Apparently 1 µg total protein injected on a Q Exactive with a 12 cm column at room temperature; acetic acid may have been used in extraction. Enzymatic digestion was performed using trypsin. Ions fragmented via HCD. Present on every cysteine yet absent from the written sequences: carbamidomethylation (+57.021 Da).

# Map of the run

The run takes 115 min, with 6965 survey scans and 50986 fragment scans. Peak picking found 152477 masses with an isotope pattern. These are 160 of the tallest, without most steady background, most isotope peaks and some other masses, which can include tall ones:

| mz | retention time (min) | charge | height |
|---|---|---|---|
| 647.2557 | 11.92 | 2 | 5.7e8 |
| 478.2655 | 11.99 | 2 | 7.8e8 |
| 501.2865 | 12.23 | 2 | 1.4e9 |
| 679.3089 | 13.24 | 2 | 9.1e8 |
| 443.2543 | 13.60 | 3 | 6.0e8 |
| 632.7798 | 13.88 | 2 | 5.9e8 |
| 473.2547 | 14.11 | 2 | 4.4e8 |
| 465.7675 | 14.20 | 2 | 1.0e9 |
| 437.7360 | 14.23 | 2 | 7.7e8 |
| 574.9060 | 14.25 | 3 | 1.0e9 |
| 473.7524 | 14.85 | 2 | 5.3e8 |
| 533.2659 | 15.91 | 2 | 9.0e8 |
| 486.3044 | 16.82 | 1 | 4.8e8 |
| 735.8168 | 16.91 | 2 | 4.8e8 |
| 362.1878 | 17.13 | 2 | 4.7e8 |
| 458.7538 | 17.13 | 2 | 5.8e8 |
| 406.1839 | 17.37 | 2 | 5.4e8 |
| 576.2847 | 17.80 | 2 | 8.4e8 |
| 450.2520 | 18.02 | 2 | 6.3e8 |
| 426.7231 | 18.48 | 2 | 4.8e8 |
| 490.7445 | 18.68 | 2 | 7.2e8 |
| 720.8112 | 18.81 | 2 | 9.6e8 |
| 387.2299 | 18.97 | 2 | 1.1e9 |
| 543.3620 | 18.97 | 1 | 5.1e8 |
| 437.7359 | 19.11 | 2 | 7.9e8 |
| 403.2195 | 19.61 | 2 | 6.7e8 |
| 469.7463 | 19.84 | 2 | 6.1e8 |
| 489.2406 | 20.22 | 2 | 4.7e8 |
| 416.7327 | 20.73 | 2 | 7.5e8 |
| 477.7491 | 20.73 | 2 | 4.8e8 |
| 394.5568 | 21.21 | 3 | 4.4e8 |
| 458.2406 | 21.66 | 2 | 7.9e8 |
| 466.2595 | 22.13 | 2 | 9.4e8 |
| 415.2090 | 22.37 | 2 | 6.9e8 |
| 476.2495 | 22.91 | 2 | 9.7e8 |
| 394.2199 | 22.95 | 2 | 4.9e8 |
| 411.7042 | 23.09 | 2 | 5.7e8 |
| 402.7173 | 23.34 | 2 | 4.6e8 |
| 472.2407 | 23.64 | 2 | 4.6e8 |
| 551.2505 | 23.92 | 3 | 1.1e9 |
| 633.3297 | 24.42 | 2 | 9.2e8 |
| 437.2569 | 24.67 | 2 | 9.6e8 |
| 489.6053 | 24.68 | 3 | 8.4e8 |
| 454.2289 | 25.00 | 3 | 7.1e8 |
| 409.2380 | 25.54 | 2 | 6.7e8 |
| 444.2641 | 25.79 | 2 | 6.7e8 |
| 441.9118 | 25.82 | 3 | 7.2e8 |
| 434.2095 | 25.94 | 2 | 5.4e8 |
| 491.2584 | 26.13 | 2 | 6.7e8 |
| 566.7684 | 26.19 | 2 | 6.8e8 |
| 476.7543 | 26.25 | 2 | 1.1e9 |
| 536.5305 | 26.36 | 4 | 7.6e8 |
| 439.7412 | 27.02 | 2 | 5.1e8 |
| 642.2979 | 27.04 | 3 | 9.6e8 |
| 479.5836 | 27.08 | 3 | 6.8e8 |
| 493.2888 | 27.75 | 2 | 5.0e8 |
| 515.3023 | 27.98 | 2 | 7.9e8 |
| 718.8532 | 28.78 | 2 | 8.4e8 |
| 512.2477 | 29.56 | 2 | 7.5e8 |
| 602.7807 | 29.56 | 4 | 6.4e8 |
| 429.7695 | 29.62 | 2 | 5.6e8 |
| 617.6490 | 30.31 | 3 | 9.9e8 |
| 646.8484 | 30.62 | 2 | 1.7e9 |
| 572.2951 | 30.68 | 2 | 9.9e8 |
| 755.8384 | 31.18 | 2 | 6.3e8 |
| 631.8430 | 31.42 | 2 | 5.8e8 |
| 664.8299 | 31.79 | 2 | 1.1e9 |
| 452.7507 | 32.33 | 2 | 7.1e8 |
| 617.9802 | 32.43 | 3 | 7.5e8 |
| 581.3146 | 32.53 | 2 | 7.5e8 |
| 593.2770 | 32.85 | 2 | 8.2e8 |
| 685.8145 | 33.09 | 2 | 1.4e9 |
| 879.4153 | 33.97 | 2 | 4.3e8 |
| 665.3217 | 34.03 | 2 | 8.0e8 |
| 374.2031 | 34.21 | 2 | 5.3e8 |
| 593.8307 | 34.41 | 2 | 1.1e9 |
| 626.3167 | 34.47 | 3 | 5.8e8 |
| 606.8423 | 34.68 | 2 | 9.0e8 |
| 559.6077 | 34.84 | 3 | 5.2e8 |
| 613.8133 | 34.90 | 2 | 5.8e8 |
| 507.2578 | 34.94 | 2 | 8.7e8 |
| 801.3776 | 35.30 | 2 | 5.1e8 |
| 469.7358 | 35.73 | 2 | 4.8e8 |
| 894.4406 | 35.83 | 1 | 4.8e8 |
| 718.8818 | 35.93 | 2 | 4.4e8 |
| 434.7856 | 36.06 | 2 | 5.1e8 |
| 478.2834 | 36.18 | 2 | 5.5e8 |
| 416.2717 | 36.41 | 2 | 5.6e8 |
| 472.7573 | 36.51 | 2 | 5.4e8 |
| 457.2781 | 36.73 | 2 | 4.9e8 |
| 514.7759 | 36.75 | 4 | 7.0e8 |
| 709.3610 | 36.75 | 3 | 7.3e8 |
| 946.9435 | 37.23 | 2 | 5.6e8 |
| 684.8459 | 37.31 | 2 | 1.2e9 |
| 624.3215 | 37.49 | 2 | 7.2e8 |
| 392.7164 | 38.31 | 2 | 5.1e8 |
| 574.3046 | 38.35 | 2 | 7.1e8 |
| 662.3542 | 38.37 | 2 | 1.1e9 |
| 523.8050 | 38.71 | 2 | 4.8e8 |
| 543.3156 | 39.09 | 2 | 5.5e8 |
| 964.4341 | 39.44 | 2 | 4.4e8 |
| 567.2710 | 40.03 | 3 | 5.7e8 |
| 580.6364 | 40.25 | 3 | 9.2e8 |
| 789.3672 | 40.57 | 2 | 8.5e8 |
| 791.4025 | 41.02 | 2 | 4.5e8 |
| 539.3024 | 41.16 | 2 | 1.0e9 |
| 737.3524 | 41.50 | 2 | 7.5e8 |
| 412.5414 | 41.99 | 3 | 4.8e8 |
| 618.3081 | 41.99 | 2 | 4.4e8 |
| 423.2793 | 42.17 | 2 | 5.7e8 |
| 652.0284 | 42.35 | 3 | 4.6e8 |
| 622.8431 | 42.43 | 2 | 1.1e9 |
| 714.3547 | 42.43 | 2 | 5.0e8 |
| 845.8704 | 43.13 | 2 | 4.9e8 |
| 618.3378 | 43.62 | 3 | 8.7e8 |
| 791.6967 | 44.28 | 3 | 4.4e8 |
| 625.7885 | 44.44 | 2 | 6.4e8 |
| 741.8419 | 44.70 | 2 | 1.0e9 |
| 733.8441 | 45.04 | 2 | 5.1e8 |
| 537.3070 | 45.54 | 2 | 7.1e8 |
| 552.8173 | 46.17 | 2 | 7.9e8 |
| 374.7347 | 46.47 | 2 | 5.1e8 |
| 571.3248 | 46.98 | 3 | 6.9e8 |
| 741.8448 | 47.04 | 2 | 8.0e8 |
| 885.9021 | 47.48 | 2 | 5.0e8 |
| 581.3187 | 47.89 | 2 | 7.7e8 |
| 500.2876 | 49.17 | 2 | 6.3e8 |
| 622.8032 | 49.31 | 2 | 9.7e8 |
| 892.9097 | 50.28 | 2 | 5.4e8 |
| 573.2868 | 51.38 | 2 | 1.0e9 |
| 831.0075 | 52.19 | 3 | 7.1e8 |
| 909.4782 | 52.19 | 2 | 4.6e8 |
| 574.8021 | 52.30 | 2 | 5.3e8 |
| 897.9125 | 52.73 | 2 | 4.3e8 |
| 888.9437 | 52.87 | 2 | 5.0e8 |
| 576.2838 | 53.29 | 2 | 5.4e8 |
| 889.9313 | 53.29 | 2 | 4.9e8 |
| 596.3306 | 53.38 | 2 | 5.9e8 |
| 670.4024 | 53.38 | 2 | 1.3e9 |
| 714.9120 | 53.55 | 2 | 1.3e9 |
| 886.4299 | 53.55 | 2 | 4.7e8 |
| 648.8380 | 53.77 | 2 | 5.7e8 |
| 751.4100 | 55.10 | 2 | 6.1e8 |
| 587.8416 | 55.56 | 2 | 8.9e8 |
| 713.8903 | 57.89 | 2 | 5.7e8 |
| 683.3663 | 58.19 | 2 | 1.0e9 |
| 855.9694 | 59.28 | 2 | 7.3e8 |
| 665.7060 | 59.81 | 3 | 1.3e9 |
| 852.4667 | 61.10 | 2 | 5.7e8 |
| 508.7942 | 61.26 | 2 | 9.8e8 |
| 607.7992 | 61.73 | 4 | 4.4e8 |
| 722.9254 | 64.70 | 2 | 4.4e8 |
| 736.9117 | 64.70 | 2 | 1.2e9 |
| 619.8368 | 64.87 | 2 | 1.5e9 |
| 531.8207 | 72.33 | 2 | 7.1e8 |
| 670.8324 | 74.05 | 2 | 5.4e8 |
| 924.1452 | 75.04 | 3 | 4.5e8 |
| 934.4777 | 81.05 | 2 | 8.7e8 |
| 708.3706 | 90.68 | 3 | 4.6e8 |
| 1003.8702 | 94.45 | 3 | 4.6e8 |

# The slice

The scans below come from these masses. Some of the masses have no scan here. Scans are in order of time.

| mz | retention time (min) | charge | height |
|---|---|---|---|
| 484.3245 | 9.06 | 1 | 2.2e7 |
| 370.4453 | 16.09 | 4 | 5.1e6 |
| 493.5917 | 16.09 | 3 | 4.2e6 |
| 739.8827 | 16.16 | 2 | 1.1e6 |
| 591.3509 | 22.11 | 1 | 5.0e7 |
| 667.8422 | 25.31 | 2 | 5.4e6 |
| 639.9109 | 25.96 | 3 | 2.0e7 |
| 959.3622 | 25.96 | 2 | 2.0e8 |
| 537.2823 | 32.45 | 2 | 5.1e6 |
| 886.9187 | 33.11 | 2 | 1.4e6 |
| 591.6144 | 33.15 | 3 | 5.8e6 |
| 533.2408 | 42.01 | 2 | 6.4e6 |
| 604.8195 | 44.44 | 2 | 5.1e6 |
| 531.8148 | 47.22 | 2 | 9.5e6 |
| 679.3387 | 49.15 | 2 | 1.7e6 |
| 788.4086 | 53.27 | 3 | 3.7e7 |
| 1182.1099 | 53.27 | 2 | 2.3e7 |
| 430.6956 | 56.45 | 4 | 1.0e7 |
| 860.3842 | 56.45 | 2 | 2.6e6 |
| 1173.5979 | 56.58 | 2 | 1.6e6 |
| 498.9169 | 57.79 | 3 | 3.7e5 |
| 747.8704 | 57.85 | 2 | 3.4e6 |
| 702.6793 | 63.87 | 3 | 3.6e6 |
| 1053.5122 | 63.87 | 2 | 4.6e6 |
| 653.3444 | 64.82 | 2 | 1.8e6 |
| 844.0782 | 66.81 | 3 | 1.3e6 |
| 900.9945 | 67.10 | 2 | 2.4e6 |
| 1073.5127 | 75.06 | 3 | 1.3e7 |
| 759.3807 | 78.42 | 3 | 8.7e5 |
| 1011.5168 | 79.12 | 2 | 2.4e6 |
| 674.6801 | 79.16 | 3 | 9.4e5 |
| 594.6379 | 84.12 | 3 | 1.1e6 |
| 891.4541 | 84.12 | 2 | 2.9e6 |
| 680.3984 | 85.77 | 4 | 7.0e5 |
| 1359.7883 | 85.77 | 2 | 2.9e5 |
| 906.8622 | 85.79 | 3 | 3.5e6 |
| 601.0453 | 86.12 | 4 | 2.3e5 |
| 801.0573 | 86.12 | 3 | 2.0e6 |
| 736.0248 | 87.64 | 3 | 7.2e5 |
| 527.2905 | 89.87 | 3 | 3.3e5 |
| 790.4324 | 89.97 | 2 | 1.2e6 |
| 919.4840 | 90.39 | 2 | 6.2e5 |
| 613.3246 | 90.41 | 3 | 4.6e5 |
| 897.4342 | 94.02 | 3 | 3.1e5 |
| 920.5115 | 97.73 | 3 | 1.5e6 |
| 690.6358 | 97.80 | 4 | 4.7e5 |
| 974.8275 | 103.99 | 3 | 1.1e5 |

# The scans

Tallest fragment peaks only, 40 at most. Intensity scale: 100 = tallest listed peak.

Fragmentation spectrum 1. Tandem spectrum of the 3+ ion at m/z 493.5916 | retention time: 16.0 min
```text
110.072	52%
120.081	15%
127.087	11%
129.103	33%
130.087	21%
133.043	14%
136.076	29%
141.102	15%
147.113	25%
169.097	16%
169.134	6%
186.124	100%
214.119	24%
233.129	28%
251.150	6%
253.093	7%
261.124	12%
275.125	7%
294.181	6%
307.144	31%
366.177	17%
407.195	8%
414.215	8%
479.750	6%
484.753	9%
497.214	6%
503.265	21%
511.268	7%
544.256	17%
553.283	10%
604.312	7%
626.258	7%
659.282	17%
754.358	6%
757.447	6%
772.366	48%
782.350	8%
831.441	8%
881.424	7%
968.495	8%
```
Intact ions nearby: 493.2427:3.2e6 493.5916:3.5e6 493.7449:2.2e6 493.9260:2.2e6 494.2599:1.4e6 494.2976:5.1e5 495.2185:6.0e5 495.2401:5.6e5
Peaks accounted for:
y1 +K	147.113
y2 +C	307.144
y4 +PV	503.265
y5 +T	604.312
y7 +VQ	831.441
y8 +H	968.495
y8^2+	484.753
y9^2+ +H	553.283
b2 +PY	261.124
b4 +IH	511.268
y1-H2O	129.103
y1-NH3	130.087
b8-H2O^2+	479.750
a2	233.129
internal YIH	414.215
imm H	110.072
imm C(cam)	133.043
imm Y	136.076
Peptide call: PYIHHVQTPVCK, 0.99

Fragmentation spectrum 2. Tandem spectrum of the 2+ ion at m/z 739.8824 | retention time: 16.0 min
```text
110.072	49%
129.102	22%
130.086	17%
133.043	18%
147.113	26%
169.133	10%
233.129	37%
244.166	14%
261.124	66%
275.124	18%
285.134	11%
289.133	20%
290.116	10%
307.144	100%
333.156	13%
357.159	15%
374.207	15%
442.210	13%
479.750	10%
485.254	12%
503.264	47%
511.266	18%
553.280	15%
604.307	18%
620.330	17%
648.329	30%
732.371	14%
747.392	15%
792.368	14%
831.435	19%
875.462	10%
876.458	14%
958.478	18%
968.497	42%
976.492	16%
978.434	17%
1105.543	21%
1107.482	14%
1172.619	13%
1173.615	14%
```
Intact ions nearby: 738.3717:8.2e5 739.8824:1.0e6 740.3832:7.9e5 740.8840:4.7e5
Same neutral mass as scan 1, in a different charge state and at about the same time. The peaks in common include scan 1's b4, y1, y2, y4, y5, y7, y8 and y9^2+.
Peaks accounted for:
y1 +K	147.113
y2 +C	307.144
y4 +PV	503.264
y5 +T	604.307
y6 +Q	732.371
y7 +V	831.435
y8 +H	968.497
y9 +H	1105.543
y9^2+	553.280
b2 +PY	261.124
b3 +I	374.207
b4 +H	511.266
b5 +H	648.329
b6 +V	747.392
b7 +Q	875.462
b8 +T	976.492
b10 +PV	1172.619
y1-H2O	129.102
y1-NH3	130.086
y2-H2O	289.133
y2-NH3	290.116
y4-H2O	485.254
b8-H2O	958.478
b8-H2O^2+	479.750
a2	233.129
a5	620.330
internal HH	275.124
internal PVC	357.159
imm H	110.072
imm C(cam)	133.043
b10 isotope	1173.615
Peptide call: PYIHHVQTPVCK, 0.99

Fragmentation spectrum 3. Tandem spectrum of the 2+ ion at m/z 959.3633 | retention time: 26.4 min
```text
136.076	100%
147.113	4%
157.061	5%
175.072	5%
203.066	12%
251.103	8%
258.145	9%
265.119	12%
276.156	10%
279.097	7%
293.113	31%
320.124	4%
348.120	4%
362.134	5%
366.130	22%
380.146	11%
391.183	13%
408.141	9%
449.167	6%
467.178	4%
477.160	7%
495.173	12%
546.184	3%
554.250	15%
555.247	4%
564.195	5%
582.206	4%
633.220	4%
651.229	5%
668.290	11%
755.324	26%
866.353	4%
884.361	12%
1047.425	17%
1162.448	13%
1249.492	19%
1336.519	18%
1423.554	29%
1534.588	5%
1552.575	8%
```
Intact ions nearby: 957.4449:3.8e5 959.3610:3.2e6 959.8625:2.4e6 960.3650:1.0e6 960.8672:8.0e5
Peaks accounted for:
y1 +K	147.113
y2 +E	276.156
y3 +D	391.183
y4 +Y	554.250
y5 +N	668.290
y6 +S	755.324
y7 +E	884.361
y8 +Y	1047.425
y9 +D	1162.448
y10 +S	1249.492
y11 +S	1336.519
y12 +S	1423.554
b2 +SD	203.066
b3 +Y	366.130
b4 +E	495.173
b5 +S	582.206
y2-H2O	258.145
y7-H2O	866.353
y13-H2O	1534.588
b3-H2O	348.120
b4-H2O	477.160
b5-H2O	564.195
b6-H2O	651.229
a2	175.072
a4	467.178
internal DY-CO	251.103
internal YE-CO	265.119
internal DY	279.097
internal YE	293.113
internal YES-H2O	362.134
internal YES	380.146
internal DYE	408.141
imm Y	136.076
Peptide call: SDYESSSDYESNYDEK, 0.99

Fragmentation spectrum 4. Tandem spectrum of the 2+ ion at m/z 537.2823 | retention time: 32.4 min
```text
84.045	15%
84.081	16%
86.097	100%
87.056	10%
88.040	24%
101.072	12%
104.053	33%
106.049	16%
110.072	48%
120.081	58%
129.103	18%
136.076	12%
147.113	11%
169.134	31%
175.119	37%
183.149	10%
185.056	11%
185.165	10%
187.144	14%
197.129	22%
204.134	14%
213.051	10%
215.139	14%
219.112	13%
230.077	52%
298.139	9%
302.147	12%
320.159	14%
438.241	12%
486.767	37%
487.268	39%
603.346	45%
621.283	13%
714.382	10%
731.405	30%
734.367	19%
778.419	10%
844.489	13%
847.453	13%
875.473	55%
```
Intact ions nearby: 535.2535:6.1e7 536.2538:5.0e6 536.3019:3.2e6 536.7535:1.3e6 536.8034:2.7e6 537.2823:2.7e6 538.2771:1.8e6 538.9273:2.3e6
Peaks accounted for:
y1 +R	175.119
y5	603.346
y6 +Q	731.405
y7 +L	844.489
b2 +DN	230.077
y6-NH3	714.382
b2-NH3	213.051
a1	88.040
imm E-H2O	84.045
imm L/I	86.097
imm N	87.056
imm Q	101.072
Peptide call: DNLQSELVR, 0.99

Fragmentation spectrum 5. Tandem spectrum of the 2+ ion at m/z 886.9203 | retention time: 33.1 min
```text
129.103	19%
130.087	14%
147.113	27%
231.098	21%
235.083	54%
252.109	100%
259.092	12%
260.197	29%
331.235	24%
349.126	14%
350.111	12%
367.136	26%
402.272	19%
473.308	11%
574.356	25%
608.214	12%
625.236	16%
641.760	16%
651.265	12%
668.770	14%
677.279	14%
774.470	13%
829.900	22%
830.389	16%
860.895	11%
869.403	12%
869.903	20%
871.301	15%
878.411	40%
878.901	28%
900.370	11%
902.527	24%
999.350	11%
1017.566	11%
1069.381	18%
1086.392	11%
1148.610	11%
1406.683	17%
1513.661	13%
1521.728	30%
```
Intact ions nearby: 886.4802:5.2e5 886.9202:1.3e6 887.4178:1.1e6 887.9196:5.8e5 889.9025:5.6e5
Peaks accounted for:
y1 +K	147.113
y2 +L	260.197
y3 +A	331.235
y4 +A	402.272
y5 +A	473.308
y6 +T	574.356
y8 +SI	774.470
y10 +GA	902.527
y11 +D	1017.566
y12 +M	1148.610
y15 +GSN	1406.683
y16 +D	1521.728
y17^2+ +H	829.900
b2 +NH	252.109
b3 +D	367.136
b6 +GSN	625.236
b8 +MD	871.301
b10 +GA	999.350
b11 +S	1086.392
y1-H2O	129.103
y1-NH3	130.087
b2-NH3	235.083
b3-H2O	349.126
b3-NH3	350.111
b6-NH3	608.214
b11-NH3	1069.381
b13-H2O^2+	641.760
b14-H2O^2+	677.279
precursor-NH3^2+	878.411
Peptide call: NHDGSNMDGASITAAALK, 0.99

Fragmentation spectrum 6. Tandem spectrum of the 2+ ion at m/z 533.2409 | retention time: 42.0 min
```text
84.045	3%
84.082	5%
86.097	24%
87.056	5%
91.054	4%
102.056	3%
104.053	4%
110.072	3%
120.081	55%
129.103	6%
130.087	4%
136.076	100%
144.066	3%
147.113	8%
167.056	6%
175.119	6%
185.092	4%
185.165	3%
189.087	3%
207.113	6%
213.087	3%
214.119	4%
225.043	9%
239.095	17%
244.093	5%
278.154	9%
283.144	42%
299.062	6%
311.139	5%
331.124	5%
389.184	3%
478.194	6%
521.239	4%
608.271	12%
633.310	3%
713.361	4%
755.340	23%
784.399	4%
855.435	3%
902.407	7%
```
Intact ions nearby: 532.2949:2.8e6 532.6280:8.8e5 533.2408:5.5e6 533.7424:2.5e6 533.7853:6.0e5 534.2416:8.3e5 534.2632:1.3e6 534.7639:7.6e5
Peaks accounted for:
y1 +K	147.113
y2 +M	278.154
y4 +NE	521.239
y5 +S	608.271
y6 +F	755.340
y7 +F	902.407
b2 +YF	311.139
y1-H2O	129.103
y1-NH3	130.087
y3-H2O	389.184
a2	283.144
internal NE	244.093
internal SNE	331.124
internal FSNE	478.194
imm E-H2O	84.045
imm K-NH3	84.082
imm N	87.056
imm E	102.056
imm M	104.053
imm F	120.081
imm Y	136.076
Peptide call: YFFSNEMK, 0.99

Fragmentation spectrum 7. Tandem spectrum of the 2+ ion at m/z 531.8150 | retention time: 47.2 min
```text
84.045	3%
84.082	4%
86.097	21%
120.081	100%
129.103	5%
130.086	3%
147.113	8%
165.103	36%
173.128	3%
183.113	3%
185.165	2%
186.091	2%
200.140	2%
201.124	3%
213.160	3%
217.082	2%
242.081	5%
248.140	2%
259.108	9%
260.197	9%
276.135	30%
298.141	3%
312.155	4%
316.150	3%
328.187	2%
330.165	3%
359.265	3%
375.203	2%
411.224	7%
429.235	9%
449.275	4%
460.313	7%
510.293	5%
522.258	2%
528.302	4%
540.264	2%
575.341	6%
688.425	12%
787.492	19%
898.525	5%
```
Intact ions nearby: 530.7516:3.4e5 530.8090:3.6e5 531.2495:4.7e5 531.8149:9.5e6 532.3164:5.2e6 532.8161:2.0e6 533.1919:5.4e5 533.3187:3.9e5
Peaks accounted for:
y1 +K	147.113
y2 +I	260.197
y3 +V	359.265
y4 +T	460.313
y5 +D	575.341
y6 +I	688.425
y7 +V	787.492
b2 +FQ	276.135
b3 +V	375.203
y1-H2O	129.103
y1-NH3	130.086
y8-NH3	898.525
y8-H2O^2+	449.275
b2-NH3	259.108
a2	248.140
internal TV-CO	173.128
internal TV-H2O	183.113
internal VI-CO	185.165
internal TV	201.124
internal VI	213.160
internal DT	217.082
internal DTV-H2O	298.141
internal IDT-H2O	312.155
internal DTV	316.150
internal VID	328.187
internal IDT	330.165
internal VIDT	429.235
imm Q-NH3	84.045
imm K-NH3	84.082
imm L/I	86.097
imm F	120.081
Peptide call: FQVIDTVIK, 0.99

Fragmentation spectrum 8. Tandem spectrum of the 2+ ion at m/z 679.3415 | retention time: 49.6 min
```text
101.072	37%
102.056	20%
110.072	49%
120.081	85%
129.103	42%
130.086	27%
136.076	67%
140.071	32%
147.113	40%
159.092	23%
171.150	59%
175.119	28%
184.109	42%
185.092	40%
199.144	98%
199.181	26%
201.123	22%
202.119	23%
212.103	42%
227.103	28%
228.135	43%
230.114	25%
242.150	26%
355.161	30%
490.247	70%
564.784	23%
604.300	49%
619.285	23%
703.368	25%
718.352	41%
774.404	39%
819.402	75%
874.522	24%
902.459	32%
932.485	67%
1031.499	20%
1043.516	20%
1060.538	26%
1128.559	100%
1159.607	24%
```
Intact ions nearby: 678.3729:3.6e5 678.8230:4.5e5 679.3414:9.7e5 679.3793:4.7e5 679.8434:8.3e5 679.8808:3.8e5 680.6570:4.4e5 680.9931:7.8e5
Peaks accounted for:
y1 +R	175.119
y4 +GWW	604.300
y5 +V	703.368
y6 +A	774.404
y7 +Q	902.459
y8 +E	1031.499
y9 +P	1128.559
y9^2+	564.784
b2 +QT	230.114
b2-H2O	212.103
a1	101.072
a2	202.119
internal AVG	228.135
internal PEQ	355.161
imm E	102.056
imm W	159.092
Peptide call: QTPEQAVGWWR, 0.90

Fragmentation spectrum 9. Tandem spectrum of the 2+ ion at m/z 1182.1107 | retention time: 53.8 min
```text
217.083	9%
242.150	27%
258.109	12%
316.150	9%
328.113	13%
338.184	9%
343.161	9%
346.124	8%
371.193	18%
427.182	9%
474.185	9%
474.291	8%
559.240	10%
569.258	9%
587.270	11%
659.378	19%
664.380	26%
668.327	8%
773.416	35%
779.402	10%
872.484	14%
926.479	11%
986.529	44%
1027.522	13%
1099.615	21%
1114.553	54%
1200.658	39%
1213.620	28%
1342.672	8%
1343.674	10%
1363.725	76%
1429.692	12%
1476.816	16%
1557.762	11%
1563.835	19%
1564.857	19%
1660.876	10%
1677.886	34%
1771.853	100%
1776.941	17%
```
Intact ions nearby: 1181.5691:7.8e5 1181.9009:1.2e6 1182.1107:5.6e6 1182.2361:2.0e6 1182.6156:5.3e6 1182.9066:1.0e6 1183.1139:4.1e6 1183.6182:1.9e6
Peaks accounted for:
y4	474.291
y6 +GQ	659.378
y7 +N	773.416
y8 +V	872.484
y9 +N	986.529
y10 +L	1099.615
y11 +T	1200.658
y12 +Y	1363.725
y13 +I	1476.816
y14 +S	1563.835
y15 +N	1677.886
y16 +V	1776.941
b2 +LQ	242.150
b3 +E	371.193
b5 +SE	587.270
y15-NH3	1660.876
b5-H2O	569.258
b6-H2O	668.327
internal ES	217.083
internal QE	258.109
internal SEV	316.150
internal ESE-H2O	328.113
internal EVN	343.161
internal ESE	346.124
internal QESE	474.185
Peptide call: LQESEVNSIYTLNVNGQEVVK, 0.99

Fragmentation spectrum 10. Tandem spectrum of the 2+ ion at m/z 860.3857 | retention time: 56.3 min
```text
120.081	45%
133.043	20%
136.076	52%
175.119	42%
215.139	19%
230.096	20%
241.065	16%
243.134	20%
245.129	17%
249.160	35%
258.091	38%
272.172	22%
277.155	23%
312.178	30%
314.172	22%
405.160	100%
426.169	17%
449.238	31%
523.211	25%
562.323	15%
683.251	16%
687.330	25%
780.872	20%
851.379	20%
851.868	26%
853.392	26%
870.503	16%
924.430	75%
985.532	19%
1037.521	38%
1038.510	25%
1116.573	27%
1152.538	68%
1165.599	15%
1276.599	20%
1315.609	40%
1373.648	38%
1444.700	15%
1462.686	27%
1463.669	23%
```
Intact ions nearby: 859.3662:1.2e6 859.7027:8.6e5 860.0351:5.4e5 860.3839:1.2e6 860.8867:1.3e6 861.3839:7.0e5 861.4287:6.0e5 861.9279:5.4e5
Peaks accounted for:
y1 +R	175.119
y2 +H	312.178
y3 +H	449.238
y4 +L	562.323
y6 +CM	853.392
y7 +A	924.430
y8 +I	1037.521
y9 +D	1152.538
y10 +Y	1315.609
y11 +F	1462.686
b2 +CP	258.091
b3 +F	405.160
b5 +YD	683.251
a1	133.043
a2	230.096
precursor-H2O^2+	851.379
precursor-NH3^2+	851.868
internal PF	245.129
internal FYD	426.169
imm F	120.081
imm Y	136.076
Peptide call: CPFYDIACMLHHR, 0.99

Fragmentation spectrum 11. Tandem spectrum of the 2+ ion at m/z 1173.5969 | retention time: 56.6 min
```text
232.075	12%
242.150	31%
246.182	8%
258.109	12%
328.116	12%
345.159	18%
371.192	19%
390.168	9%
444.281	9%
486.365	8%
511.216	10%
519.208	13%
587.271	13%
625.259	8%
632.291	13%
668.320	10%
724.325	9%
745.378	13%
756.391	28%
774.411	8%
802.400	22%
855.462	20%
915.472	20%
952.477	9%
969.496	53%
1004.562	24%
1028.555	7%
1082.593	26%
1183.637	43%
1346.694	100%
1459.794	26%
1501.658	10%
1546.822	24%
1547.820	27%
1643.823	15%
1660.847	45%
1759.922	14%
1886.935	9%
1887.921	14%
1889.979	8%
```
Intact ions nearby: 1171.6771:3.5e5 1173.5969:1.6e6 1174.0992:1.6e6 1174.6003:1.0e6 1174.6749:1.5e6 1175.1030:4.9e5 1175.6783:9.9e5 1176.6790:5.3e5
Compared with scan 9, the neutral mass is about 17.03 Da lighter. Recurring here: that scan's b2, b3 and b5. Shifted by that mass: scan 9's y7 to 756.391, y8 to 855.462, y9 to 969.496, y10 to 1082.593, y11 to 1183.637.
Peaks accounted for:
y2 +VK	246.182
y7	756.391
y8 +V	855.462
y9 +N	969.496
y10 +L	1082.593
y11 +T	1183.637
y12 +Y	1346.694
y13 +I	1459.794
y14 +S	1546.822
y15 +N	1660.847
y16 +V	1759.922
b2 +LQ	242.150
b3 +E	371.192
b5 +SE	587.271
y9-NH3	952.477
y15-NH3	1643.823
b6-H2O	668.320
internal QE	258.109
y14 isotope	1547.820
Peptide call: LQESEVNSIYTLNVN(-nh3)GQEVVK, 0.55 / LQESEVNSIYTLNVNGQ(-nh3)EVVK, 0.15

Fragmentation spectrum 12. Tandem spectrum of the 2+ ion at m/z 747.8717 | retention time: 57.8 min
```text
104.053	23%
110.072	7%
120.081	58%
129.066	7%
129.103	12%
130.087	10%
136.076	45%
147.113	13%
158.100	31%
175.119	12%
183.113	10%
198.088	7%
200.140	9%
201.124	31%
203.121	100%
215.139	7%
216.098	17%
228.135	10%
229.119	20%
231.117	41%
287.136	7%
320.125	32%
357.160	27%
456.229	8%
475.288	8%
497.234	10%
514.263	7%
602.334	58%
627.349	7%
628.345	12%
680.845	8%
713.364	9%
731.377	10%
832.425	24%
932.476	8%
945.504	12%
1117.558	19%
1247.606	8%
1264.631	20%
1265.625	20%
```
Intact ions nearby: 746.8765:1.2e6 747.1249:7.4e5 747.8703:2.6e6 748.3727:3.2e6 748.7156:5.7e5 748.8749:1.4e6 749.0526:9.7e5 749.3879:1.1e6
Peaks accounted for:
y1 +K	147.113
y5	602.334
y6 +E	731.377
y7 +T	832.425
y8 +L	945.504
y10 +GD	1117.558
y11 +F	1264.631
b2 +MV	231.117
y1-H2O	129.103
y1-NH3	130.087
y6-H2O	713.364
y11-NH3	1247.606
a2	203.121
internal DL-CO	201.124
internal LT	215.139
internal DL	229.119
internal FGD	320.125
internal PMQ	357.160
internal PMQV	456.229
imm M	104.053
imm F	120.081
y11 isotope	1265.625
Peptide call: MVFGDLTEPMQVK, 0.99
Probably co-isolated: QVSQALIDLETNDDVQSQLK [z=3] - b2 228.135, y4 475.288, b5 514.263, b6 627.349, y8 932.476

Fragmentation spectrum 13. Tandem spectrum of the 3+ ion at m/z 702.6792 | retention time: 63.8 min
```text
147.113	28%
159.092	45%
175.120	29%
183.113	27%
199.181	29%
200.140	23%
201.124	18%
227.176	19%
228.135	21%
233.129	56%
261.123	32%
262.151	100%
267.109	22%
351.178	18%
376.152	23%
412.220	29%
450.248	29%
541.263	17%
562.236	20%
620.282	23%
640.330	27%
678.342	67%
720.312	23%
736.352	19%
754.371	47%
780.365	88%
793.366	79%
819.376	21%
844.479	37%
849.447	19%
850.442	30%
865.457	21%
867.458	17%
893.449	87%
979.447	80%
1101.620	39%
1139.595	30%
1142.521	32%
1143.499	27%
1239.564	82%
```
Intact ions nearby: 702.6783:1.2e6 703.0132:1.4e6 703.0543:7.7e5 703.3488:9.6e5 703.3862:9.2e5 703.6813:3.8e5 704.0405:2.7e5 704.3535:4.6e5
Peaks accounted for:
y1 +R	175.120
y2 +S	262.151
y6	678.342
y7 +D	793.366
y8 +W	979.447
y9 +Y	1142.521
y10 +P	1239.564
y10^2+	620.282
b2 +QV	228.135
b5 +DPT	541.263
b6 +V	640.330
b7 +N	754.371
b8 +L	867.458
b7-H2O	736.352
b8-H2O	849.447
b8-NH3	850.442
a2	200.140
internal TV-H2O	183.113
internal TV	201.124
internal PY-CO	233.129
internal PY	261.123
internal PTVN	412.220
imm W	159.092
Peptide call: QVDPTVNLPYWDSTLDSR, 0.99

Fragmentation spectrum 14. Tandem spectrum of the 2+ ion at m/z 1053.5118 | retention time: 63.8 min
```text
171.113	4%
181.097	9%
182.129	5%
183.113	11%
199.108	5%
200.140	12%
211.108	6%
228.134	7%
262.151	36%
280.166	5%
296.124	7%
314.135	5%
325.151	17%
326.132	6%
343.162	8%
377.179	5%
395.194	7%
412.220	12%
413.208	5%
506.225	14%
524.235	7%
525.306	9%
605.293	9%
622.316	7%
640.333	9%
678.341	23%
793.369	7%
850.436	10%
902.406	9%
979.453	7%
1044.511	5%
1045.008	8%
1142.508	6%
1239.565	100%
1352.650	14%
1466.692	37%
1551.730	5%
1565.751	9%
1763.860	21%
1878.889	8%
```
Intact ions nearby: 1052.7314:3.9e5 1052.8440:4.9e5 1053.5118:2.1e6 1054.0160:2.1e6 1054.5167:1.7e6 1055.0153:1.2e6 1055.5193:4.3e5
Same neutral mass as scan 13, at another charge and at about the same time. The peaks in common include scan 13's b2, b6, y2, y6, y7, y8, y9 and y10.
Peaks accounted for:
y2 +SR	262.151
y3 +D	377.179
y6 +STL	678.341
y7 +D	793.369
y8 +W	979.453
y9 +Y	1142.508
y10 +P	1239.565
y11 +L	1352.650
y12 +N	1466.692
y13 +V	1565.751
y15 +PT	1763.860
y16 +D	1878.889
b2 +QV	228.134
b3 +D	343.162
b6 +PTV	640.333
b2-NH3	211.108
b3-H2O	325.151
b3-NH3	326.132
b5-NH3	524.235
b6-H2O	622.316
b8-NH3	850.436
a2	200.140
precursor-H2O^2+	1044.511
internal PT-CO	171.113
internal PT-H2O	181.097
internal PT	199.108
internal DPT-H2O	296.124
internal DPT	314.135
internal PTVN	412.220
internal PTVNL	525.306
precursor-H2O^2+ isotope	1045.008
Peptide call: QVDPTVNLPYWDSTLDSR, 0.99

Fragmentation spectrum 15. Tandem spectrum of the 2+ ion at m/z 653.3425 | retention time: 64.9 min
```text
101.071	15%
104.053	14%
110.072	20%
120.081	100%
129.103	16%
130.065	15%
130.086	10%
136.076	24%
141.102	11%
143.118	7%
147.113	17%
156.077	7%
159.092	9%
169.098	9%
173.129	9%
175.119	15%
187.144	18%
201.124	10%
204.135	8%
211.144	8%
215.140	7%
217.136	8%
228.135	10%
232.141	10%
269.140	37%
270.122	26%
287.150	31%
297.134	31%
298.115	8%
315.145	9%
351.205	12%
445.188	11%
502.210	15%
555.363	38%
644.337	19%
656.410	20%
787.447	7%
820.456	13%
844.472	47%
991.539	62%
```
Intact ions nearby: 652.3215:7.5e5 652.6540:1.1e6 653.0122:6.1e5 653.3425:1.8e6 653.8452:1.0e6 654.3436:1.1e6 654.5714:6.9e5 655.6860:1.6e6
Peaks accounted for:
y1 +R	175.119
y2 +G	232.141
y5 +PLI	555.363
y6 +T	656.410
y7 +M	787.447
y8 +G	844.472
y9 +F	991.539
b2 +QW	315.145
b2-H2O	297.134
b3-NH3	445.188
b4-NH3	502.210
a1	101.071
a2	287.150
precursor-H2O^2+	644.337
internal PL	211.144
imm M	104.053
imm F	120.081
imm W	159.092
Peptide call: QWFGMTPLIGR, 0.99

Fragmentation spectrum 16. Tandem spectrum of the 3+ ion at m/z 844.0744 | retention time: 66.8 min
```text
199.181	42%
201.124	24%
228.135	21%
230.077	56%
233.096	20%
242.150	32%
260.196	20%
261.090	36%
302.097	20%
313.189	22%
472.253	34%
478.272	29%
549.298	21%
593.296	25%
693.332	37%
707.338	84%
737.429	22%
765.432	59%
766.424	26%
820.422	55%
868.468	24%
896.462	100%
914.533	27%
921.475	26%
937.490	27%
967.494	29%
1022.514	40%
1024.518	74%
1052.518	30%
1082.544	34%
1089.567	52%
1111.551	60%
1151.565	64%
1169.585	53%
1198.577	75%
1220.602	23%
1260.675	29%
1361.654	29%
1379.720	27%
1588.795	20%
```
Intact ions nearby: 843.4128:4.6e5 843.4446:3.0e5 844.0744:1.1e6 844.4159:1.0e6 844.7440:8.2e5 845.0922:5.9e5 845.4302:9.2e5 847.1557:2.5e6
Peaks accounted for:
y2 +IK	260.196
y4 +SM	478.272
y5 +D	593.296
y6 +N	707.338
y7 +I	820.422
y8 +F	967.494
y9 +G	1024.518
y10 +S	1111.551
y11 +S	1198.577
y12 +Y	1361.654
b2 +TV	201.124
b4 +DR	472.253
b7 +PPV	765.432
b8 +M	896.462
b9 +W	1082.544
b10 +S	1169.585
b10-H2O	1151.565
a7	737.429
a8	868.468
internal IN	228.135
internal ND	230.077
Peptide call: TVDRPPVMWSYSSGFINDSMIK, 0.99

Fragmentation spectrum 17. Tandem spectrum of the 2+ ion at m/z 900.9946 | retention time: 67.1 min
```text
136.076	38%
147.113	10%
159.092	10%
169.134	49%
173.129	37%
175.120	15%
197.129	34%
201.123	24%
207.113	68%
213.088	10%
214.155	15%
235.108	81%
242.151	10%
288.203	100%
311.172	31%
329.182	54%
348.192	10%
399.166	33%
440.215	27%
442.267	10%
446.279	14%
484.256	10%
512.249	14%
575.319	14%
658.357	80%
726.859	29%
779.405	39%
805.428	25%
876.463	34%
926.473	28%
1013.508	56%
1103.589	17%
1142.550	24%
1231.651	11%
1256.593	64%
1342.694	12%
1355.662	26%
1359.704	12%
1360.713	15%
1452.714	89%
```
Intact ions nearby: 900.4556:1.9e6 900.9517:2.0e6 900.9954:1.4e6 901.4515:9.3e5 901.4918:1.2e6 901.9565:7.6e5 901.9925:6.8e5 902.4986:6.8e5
Peaks accounted for:
y1 +K	147.113
y3 +WI	446.279
y5 +PD	658.357
y6 +F	805.428
y7 +A	876.463
y9 +NI	1103.589
y10 +Q	1231.651
y11 +Q	1359.704
b2 +TV	201.123
b3 +Q	329.182
b4 +I	442.267
b3-H2O	311.172
a2	173.129
internal PDW	399.166
internal IQQN	484.256
internal PDWI	512.249
imm W	159.092
y11 isotope	1360.713
Peptide call: TVQIQQNIAFPDWIK, 0.90
Probably co-isolated: AYLPVNESFGFTADLR [z=2] - y1 175.120, b2 235.108, y2 288.203, b3 348.192, y5 575.319, y7 779.405, y8 926.473, y9 1013.508, y10 1142.550, y11 1256.593, y12 1355.662, y13 1452.714

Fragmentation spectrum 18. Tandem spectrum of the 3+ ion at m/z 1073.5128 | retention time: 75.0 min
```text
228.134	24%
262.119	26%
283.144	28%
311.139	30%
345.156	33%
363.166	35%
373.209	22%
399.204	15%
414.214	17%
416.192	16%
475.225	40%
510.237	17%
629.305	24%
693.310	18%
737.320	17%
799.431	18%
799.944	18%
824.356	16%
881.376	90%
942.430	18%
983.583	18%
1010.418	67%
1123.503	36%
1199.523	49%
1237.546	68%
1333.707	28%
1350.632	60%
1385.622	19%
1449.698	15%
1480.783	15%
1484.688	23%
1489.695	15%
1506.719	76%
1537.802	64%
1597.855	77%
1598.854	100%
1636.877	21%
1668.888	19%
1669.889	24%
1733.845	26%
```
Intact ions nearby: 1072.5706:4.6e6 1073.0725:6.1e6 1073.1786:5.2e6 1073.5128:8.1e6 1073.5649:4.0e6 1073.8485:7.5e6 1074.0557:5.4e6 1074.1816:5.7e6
Peaks accounted for:
y4	475.225
y6 +FD	737.320
y7 +S	824.356
y8 +G	881.376
y9 +E	1010.418
y10 +L	1123.503
y11 +N	1237.546
y12 +L	1350.632
y13 +V	1449.698
y14 +G	1506.719
y16 +NI	1733.845
b3 +YIH	414.214
b6 +GGT	629.305
b9 +PTD	942.430
b11 +EQ	1199.523
b12 +W	1385.622
b12^2+	693.310
b13 +V	1484.688
y14-NH3	1489.695
internal NI	228.134
Peptide call: YIHGGTPTDEQWVNIGVLNLEGSFDNEGR picked at isotope +1, 0.98

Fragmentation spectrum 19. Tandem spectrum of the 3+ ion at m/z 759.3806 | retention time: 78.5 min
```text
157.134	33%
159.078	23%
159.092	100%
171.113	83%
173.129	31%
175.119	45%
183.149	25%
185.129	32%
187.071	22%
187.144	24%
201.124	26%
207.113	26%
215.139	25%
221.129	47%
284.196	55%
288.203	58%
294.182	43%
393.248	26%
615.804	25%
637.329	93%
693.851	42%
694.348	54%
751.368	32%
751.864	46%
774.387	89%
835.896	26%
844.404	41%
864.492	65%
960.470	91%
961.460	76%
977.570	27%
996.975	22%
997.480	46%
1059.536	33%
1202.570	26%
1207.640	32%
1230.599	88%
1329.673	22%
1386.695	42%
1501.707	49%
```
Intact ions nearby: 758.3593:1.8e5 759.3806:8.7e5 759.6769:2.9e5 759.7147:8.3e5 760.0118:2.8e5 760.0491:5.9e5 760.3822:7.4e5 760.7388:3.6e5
Peaks accounted for:
y1 +R	175.119
y2 +L	288.203
y5 +GYE	637.329
y6 +H	774.387
y7 +W	960.470
y8 +V	1059.536
y10 +GN	1230.599
y10^2+	615.804
y11 +V	1329.673
y12 +G	1386.695
y12^2+	693.851
y13 +D	1501.707
y13^2+	751.368
y14^2+ +W	844.404
y16^2+ +SF	961.460
y17^2+ +A	996.975
b2 +VA	171.113
b3 +I	284.196
y14-NH3^2+	835.896
internal AI-CO	157.134
internal AS	159.078
internal AI	185.129
imm W	159.092
y12^2+ isotope	694.348
y13^2+ isotope	751.864
y17^2+ isotope	997.480
Peptide call: VAIASFWDGVGNVWHGYELR, 0.99

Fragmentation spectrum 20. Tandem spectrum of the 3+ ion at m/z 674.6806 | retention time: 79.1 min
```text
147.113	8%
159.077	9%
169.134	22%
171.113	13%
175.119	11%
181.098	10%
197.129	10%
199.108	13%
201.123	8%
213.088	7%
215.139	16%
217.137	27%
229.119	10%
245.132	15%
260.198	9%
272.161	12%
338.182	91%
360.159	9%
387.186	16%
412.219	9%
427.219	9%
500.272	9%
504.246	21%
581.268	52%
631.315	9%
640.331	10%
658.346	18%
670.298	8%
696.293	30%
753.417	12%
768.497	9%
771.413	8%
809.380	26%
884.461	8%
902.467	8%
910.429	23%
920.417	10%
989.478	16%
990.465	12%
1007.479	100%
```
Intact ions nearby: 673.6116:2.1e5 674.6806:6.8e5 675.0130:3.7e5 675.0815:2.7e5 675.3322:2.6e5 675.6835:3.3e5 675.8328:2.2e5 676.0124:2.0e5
Peaks accounted for:
y1 +R	175.119
y2 +Y	338.182
y5 +GAD	581.268
y6 +D	696.293
y7 +L	809.380
y8 +T	910.429
y9 +P	1007.479
y9^2+	504.246
b2 +SA	159.077
b3 +L	272.161
b7	658.346
b9 +IM	902.467
y9-H2O	989.478
b5-H2O	412.219
b7-H2O	640.331
b8-H2O	753.417
b9-H2O	884.461
internal GL	171.113
internal PT-H2O	181.098
internal LT-H2O	197.129
internal PT	199.108
internal LD-CO	201.123
internal LT	215.139
internal IM-CO	217.137
internal LD	229.119
internal IM	245.132
internal DIM	360.159
internal TGLD	387.186
internal PTLD	427.219
Peptide call: SALTGLDIMIPTLDGADYR, 0.99

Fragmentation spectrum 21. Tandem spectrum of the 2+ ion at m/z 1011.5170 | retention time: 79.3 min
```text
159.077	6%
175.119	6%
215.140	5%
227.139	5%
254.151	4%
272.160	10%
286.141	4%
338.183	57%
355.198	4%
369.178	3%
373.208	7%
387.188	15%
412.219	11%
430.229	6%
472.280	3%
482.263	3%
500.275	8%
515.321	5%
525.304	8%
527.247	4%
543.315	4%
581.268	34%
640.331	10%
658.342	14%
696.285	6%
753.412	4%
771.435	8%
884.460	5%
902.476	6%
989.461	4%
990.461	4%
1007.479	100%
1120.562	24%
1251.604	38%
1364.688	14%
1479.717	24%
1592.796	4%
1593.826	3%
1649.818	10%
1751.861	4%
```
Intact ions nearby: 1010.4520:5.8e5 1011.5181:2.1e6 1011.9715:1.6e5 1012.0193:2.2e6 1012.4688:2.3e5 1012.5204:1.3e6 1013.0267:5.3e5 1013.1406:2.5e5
The same neutral mass as scan 20, at another charge and at about the same time. The peaks in common include scan 20's b2, b3, b7, b9, y1, y2, y5 and y9.
Peaks accounted for:
y1 +R	175.119
y2 +Y	338.183
y5 +GAD	581.268
y9	1007.479
y10 +I	1120.562
y11 +M	1251.604
y12 +I	1364.688
y13 +D	1479.717
y14 +L	1592.796
y15 +G	1649.818
b2 +SA	159.077
b3 +L	272.160
b4 +T	373.208
b5 +G	430.229
b6 +L	543.315
b7 +D	658.342
b8 +I	771.435
b9 +M	902.476
y9-H2O	989.461
y9-NH3	990.461
b3-H2O	254.151
b4-H2O	355.198
b5-H2O	412.219
b6-H2O	525.304
b7-H2O	640.331
b8-H2O	753.412
b9-H2O	884.460
a6	515.321
internal LT	215.140
internal GLD	286.141
internal TGLD	387.188
Peptide call: SALTGLDIMIPTLDGADYR, 0.99

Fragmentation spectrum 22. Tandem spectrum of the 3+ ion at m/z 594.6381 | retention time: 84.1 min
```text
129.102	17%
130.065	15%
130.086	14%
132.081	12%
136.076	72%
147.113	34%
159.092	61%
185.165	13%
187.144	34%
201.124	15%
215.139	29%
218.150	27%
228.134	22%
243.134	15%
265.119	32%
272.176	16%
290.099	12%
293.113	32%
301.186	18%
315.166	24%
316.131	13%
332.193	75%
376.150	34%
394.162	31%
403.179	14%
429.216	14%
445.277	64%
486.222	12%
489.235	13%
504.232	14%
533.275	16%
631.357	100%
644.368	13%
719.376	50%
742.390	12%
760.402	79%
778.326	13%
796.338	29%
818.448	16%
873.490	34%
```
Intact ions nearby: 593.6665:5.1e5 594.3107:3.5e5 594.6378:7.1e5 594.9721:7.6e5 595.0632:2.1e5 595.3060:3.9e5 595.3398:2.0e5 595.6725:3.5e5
Peaks accounted for:
y1 +K	147.113
y2 +A	218.150
y3 +N	332.193
y4 +I	445.277
y5 +W	631.357
y6 +E	760.402
y7 +L	873.490
b2 +YE	293.113
b3 +T	394.162
b7	796.338
y1-H2O	129.102
y1-NH3	130.086
y2-NH3	201.124
y3-NH3	315.166
y6-H2O	742.390
b3-H2O	376.150
b4-H2O	489.235
b7-H2O	778.326
a2	265.119
internal TL-CO	187.144
internal TL	215.139
internal IN	228.134
internal LE	243.134
internal SSD	290.099
internal EW	316.131
internal LEW	429.216
imm Y	136.076
imm W	159.092
Peptide call: YETLSSDLLEWINAK, 0.99

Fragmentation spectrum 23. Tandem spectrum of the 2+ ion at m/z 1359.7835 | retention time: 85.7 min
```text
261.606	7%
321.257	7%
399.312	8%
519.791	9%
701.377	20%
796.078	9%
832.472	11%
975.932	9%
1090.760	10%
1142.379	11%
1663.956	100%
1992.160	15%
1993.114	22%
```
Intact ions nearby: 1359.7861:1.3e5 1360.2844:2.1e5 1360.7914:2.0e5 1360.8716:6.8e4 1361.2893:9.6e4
Peaks accounted for:
y6	701.377
y16^2+	832.472
y19 +NTL	1992.160
b16	1663.956
Peptide call: LANITTINTLPPTLLSAGILPQMVAR, 0.60

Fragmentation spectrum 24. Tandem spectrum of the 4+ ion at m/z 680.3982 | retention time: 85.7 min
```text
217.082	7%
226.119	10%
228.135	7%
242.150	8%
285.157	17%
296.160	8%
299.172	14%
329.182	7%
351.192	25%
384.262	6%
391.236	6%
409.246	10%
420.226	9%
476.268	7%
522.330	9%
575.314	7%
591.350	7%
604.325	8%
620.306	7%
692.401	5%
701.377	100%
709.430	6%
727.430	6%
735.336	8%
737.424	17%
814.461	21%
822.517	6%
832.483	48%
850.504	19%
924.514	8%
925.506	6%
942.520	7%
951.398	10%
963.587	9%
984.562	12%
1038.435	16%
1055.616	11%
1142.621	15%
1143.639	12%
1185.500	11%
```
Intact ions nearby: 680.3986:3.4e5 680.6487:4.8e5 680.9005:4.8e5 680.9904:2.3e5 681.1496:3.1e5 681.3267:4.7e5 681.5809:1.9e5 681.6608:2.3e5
Peaks accounted for:
y4	476.268
y5 +Q	604.325
y6 +P	701.377
y6^2+	351.192
y7 +L	814.461
y9 +GI	984.562
y11 +SA	1142.621
y16^2+	832.483
b3 +LAN	299.172
b7	727.430
b9 +NT	942.520
b10 +L	1055.616
b7-H2O	709.430
b9-H2O	924.514
b9-NH3	925.506
internal PQ	226.119
internal NI	228.135
internal AGI	242.150
internal PPT	296.160
internal NIT	329.182
internal TLPP	409.246
internal PPTLL	522.330
Peptide call: LANITTINTLPPTLLSAGILPQMVAR, 0.90

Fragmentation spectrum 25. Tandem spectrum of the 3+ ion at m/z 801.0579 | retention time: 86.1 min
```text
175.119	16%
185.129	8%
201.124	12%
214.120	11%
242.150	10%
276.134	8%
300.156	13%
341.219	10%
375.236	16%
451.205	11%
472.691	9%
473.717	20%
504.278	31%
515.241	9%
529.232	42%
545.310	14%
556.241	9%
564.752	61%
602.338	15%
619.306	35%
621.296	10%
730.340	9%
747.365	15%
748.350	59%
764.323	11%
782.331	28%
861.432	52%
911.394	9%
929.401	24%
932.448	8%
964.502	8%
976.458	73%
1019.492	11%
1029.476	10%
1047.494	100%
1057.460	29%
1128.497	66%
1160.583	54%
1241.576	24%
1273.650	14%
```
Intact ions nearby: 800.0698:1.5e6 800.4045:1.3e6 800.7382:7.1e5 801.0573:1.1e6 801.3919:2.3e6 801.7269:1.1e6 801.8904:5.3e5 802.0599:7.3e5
Peaks accounted for:
y1 +R	175.119
y3 +SL	375.236
y4 +E	504.278
y5 +D	619.306
y6 +E	748.350
y7 +I	861.432
y8 +D	976.458
y9 +A	1047.494
y10 +L	1160.583
b2 +LA	185.129
b7	782.331
b8 +F	929.401
b9 +Q	1057.460
b9^2+	529.232
b10 +A	1128.497
b10^2+	564.752
b11 +L	1241.576
b11^2+	621.296
y6-H2O	730.340
y9-H2O^2+	515.241
b7-H2O	764.323
b8-H2O	911.394
b10-NH3^2+	556.241
internal SL	201.124
internal FQ	276.134
internal LAD	300.156
Peptide call: LAEHDDTFQALLADIEDESLR, 0.99

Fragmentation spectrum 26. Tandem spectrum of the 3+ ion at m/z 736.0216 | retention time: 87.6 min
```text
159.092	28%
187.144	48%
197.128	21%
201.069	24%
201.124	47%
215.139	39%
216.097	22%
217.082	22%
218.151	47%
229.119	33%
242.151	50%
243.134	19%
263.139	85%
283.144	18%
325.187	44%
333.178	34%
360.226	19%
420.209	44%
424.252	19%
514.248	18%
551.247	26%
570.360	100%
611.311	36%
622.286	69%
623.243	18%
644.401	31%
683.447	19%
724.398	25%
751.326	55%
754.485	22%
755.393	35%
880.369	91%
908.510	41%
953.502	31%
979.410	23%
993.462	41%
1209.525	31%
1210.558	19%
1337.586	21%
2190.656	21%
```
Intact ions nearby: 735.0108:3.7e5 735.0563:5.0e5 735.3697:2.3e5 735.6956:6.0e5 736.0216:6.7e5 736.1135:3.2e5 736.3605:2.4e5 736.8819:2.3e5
Peaks accounted for:
y2 +AK	218.151
y3 +D	333.178
y4 +S	420.209
y5 +M	551.247
y6 +A	622.286
y7 +E	751.326
y8 +E	880.369
y9 +I	993.462
y11 +SE	1209.525
y12 +Q	1337.586
b2 +VE	229.119
b5 +GDL	514.248
b7 +QL	755.393
a2	201.124
internal EI-CO	215.139
internal QS	216.097
internal SE	217.082
internal LQ	242.151
internal EI	243.134
Peptide call: VEGDLQLLQSEIEEAMSDAK picked at isotope +1, 0.60 / VEGDLQLLQ(deam)SEIEEAMSDAK, 0.25

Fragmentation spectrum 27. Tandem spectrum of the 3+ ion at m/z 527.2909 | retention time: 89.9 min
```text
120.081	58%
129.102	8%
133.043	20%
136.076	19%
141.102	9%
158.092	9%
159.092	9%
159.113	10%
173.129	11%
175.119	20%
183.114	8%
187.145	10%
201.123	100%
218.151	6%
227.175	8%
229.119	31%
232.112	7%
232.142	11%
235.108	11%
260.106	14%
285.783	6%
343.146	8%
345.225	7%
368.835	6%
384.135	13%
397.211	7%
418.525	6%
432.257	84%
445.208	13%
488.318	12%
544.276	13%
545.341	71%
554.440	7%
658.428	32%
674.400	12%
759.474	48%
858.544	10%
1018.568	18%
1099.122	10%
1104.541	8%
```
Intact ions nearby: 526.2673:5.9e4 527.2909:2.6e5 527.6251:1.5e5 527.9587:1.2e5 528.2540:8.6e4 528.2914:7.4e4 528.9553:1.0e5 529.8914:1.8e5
Peaks accounted for:
y1 +R	175.119
y2 +G	232.142
y3 +L	345.225
y4 +S	432.257
y5 +L	545.341
y6 +L	658.428
y7 +T	759.474
y8 +V	858.544
y9 +C	1018.568
b2 +DL	229.119
y1-NH3	158.092
b4-H2O	445.208
b5-H2O	544.276
a2	201.123
internal LL	227.175
internal VC-CO	232.112
internal FS	235.108
internal VC	260.106
imm F	120.081
imm C(cam)	133.043
Peptide call: DLFSVCVTLLSLGR, 0.99

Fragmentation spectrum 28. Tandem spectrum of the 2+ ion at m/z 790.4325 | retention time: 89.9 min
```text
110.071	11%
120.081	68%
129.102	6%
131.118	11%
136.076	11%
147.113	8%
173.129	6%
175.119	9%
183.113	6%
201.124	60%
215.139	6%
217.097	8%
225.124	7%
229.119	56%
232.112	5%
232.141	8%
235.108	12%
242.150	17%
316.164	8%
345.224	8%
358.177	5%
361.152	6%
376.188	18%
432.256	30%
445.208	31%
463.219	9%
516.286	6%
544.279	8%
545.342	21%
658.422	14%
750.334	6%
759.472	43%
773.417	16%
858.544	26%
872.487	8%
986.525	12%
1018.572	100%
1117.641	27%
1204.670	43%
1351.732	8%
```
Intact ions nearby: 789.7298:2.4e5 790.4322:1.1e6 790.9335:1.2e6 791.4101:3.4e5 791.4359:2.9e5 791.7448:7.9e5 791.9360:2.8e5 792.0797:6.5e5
Same neutral mass as scan 27, in a different charge state and at about the same time. Shared peaks include scan 27's y2, y3, y4, y5, y6, y7, y8 and y9.
Peaks accounted for:
y1 +R	175.119
y2 +G	232.141
y3 +L	345.224
y4 +S	432.256
y5 +L	545.342
y6 +L	658.422
y7 +T	759.472
y8 +V	858.544
y9 +C	1018.572
y10 +V	1117.641
y11 +S	1204.670
y12 +F	1351.732
b2 +DL	229.119
b3 +F	376.188
b4 +S	463.219
b3-H2O	358.177
b4-H2O	445.208
b5-H2O	544.279
a2	201.124
internal TL	215.139
internal FS-H2O	217.097
internal FS	235.108
internal CVT	361.152
imm F	120.081
Peptide call: DLFSVCVTLLSLGR, 0.99

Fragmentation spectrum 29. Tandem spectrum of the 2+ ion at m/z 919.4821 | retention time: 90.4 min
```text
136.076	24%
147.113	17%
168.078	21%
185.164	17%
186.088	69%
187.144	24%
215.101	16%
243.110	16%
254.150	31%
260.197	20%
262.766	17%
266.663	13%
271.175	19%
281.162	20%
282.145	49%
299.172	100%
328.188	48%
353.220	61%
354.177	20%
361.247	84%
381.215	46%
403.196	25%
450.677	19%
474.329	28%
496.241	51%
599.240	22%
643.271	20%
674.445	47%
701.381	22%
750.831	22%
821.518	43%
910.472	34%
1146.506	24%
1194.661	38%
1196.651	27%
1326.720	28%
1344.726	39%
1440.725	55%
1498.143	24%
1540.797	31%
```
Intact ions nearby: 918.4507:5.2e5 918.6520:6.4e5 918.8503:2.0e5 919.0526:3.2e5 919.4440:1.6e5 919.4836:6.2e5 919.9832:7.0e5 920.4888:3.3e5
Peaks accounted for:
y1 +K	147.113
y2 +L	260.197
y3 +T	361.247
y4 +L	474.329
y6 +SL	674.445
y7 +F	821.518
y10 +NQM	1194.661
y12 +DM	1440.725
b2 +QG	186.088
b3 +L	299.172
b2-H2O	168.078
b3-H2O	281.162
b3-NH3	282.145
b4-NH3	381.215
b5-NH3	496.241
b10-H2O	1146.506
a3	271.175
precursor-H2O^2+	910.472
internal VD	215.101
internal NQ	243.110
internal LVD	328.188
Peptide call: QGLVDMNQMFSLLTLK, 0.99

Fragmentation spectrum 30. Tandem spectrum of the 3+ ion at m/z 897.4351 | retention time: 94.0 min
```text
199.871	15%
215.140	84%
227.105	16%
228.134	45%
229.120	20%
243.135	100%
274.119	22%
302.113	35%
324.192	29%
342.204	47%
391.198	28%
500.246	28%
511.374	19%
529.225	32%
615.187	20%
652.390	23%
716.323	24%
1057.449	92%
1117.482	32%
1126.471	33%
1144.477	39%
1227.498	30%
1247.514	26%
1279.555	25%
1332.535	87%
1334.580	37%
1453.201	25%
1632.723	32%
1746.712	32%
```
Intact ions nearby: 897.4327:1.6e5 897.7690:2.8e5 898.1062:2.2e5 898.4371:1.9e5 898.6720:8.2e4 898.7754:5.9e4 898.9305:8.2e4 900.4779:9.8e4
Peaks accounted for:
y4	500.246
y6 +SE	716.323
y9 +PED	1057.449
y9^2+	529.225
y10 +S	1144.477
b2 +EL	243.135
b3 +V	342.204
y10-H2O	1126.471
y11-H2O	1227.498
b3-H2O	324.192
a2	215.140
internal PE	227.105
internal VQ	228.134
internal ID	229.120
internal DW-CO	274.119
internal DW	302.113
internal VQY	391.198
Peptide call: ELVVQYVIDWISTSPEDSEHSEK, 0.90

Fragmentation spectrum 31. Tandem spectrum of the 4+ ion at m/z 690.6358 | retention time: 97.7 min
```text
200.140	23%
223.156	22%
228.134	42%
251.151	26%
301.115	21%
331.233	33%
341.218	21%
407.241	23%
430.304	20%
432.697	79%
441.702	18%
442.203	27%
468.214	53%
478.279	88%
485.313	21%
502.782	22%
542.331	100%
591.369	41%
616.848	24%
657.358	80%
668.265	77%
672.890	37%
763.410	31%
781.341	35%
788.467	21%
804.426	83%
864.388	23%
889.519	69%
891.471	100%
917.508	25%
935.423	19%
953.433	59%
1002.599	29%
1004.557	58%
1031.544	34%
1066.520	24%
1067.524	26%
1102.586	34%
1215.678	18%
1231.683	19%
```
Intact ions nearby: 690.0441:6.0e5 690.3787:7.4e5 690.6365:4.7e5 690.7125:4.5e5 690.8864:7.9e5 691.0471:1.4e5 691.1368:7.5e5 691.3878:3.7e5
Peaks accounted for:
y4	485.313
y5 +G	542.331
y6 +D	657.358
y7 +F	804.426
y8 +L	917.508
y9 +N	1031.544
y10 +A	1102.586
y11 +I	1215.678
b2 +HI	251.151
b4 +GV	407.241
b5 +A	478.279
b6 +I	591.369
b8 +GD	763.410
b9 +Q	891.471
b10 +I	1004.557
b10^2+	502.782
b12 +LN	1231.683
b13^2+ +L	672.890
a2	223.156
internal LN-CO	200.140
internal LN	228.134
internal GDQ	301.115
internal ILN	341.218
Peptide call: HIGVAIGDQILNLAEIANLFDGPQLK, 0.99
Probably co-isolated: HADASGELTALLTNMLVAIK [z=3] - y3 331.233, y4 430.304, b7 668.265, y7 788.467, y8 889.519, b10 953.433, y9 1002.599, b11 1066.520

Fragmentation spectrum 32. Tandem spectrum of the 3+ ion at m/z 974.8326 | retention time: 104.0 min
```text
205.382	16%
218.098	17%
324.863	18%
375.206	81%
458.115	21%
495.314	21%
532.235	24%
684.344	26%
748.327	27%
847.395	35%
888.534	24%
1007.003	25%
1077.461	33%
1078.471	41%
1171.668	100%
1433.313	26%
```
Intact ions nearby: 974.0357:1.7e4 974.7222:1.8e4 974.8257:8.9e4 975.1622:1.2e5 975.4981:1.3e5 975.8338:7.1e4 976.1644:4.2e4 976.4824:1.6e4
Peaks accounted for:
y3 +PMK	375.206
y8	888.534
y11 +PSV	1171.668
b6	748.327
b7 +V	847.395
b9 +DD	1077.461
b9 isotope	1078.471
Peptide call: YPNEMIVDDIDDAFLPSVTSLLVPMK, 0.60

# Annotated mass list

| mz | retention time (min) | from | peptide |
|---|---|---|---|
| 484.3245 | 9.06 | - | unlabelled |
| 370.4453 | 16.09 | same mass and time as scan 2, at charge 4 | PYIHHVQTPVCK |
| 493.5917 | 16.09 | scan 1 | PYIHHVQTPVCK |
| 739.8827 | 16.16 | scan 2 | PYIHHVQTPVCK |
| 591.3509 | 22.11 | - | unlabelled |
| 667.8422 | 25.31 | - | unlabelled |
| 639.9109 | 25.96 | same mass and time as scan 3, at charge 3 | SDYESSSDYESNYDEK |
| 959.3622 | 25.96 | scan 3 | SDYESSSDYESNYDEK |
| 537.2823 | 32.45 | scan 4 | DNLQSELVR |
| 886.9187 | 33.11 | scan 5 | NHDGSNMDGASITAAALK |
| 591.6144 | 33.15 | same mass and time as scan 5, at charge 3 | NHDGSNMDGASITAAALK |
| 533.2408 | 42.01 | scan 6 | YFFSNEMK |
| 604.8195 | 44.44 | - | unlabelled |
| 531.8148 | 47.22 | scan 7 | FQVIDTVIK |
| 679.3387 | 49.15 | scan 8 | QTPEQAVGWWR |
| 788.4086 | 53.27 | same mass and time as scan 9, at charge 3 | LQESEVNSIYTLNVNGQEVVK |
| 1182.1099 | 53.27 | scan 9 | LQESEVNSIYTLNVNGQEVVK |
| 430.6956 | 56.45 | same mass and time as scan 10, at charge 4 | CPFYDIACMLHHR |
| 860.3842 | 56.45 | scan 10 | CPFYDIACMLHHR |
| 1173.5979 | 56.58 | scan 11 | LQESEVNSIYTLNVN(-nh3)GQEVVK (uncertain) |
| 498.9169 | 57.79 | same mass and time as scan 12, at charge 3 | MVFGDLTEPMQVK |
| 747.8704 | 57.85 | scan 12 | MVFGDLTEPMQVK |
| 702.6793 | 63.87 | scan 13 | QVDPTVNLPYWDSTLDSR |
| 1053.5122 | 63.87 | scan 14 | QVDPTVNLPYWDSTLDSR |
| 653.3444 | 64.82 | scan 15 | QWFGMTPLIGR |
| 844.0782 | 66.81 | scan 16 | TVDRPPVMWSYSSGFINDSMIK |
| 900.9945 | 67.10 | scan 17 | TVQIQQNIAFPDWIK |
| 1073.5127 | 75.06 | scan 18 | YIHGGTPTDEQWVNIGVLNLEGSFDNEGR picked at isotope +1 |
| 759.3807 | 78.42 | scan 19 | VAIASFWDGVGNVWHGYELR |
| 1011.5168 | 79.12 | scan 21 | SALTGLDIMIPTLDGADYR |
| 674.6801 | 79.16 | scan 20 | SALTGLDIMIPTLDGADYR |
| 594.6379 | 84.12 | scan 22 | YETLSSDLLEWINAK |
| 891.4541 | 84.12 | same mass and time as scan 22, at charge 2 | YETLSSDLLEWINAK |
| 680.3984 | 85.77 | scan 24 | LANITTINTLPPTLLSAGILPQMVAR |
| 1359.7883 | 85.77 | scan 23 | LANITTINTLPPTLLSAGILPQMVAR (uncertain) |
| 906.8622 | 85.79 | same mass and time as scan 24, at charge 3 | LANITTINTLPPTLLSAGILPQMVAR |
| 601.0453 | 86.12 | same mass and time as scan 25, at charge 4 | LAEHDDTFQALLADIEDESLR |
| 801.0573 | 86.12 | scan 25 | LAEHDDTFQALLADIEDESLR |
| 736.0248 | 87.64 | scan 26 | VEGDLQLLQSEIEEAMSDAK picked at isotope +1 (uncertain) |
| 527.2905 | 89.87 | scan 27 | DLFSVCVTLLSLGR |
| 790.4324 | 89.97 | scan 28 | DLFSVCVTLLSLGR |
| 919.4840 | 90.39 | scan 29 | QGLVDMNQMFSLLTLK |
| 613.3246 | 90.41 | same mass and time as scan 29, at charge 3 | QGLVDMNQMFSLLTLK |
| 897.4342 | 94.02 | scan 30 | ELVVQYVIDWISTSPEDSEHSEK |
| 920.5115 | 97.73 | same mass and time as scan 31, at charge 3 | HIGVAIGDQILNLAEIANLFDGPQLK |
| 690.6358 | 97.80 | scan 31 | HIGVAIGDQILNLAEIANLFDGPQLK |
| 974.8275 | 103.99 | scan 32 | YPNEMIVDDIDDAFLPSVTSLLVPMK (uncertain) |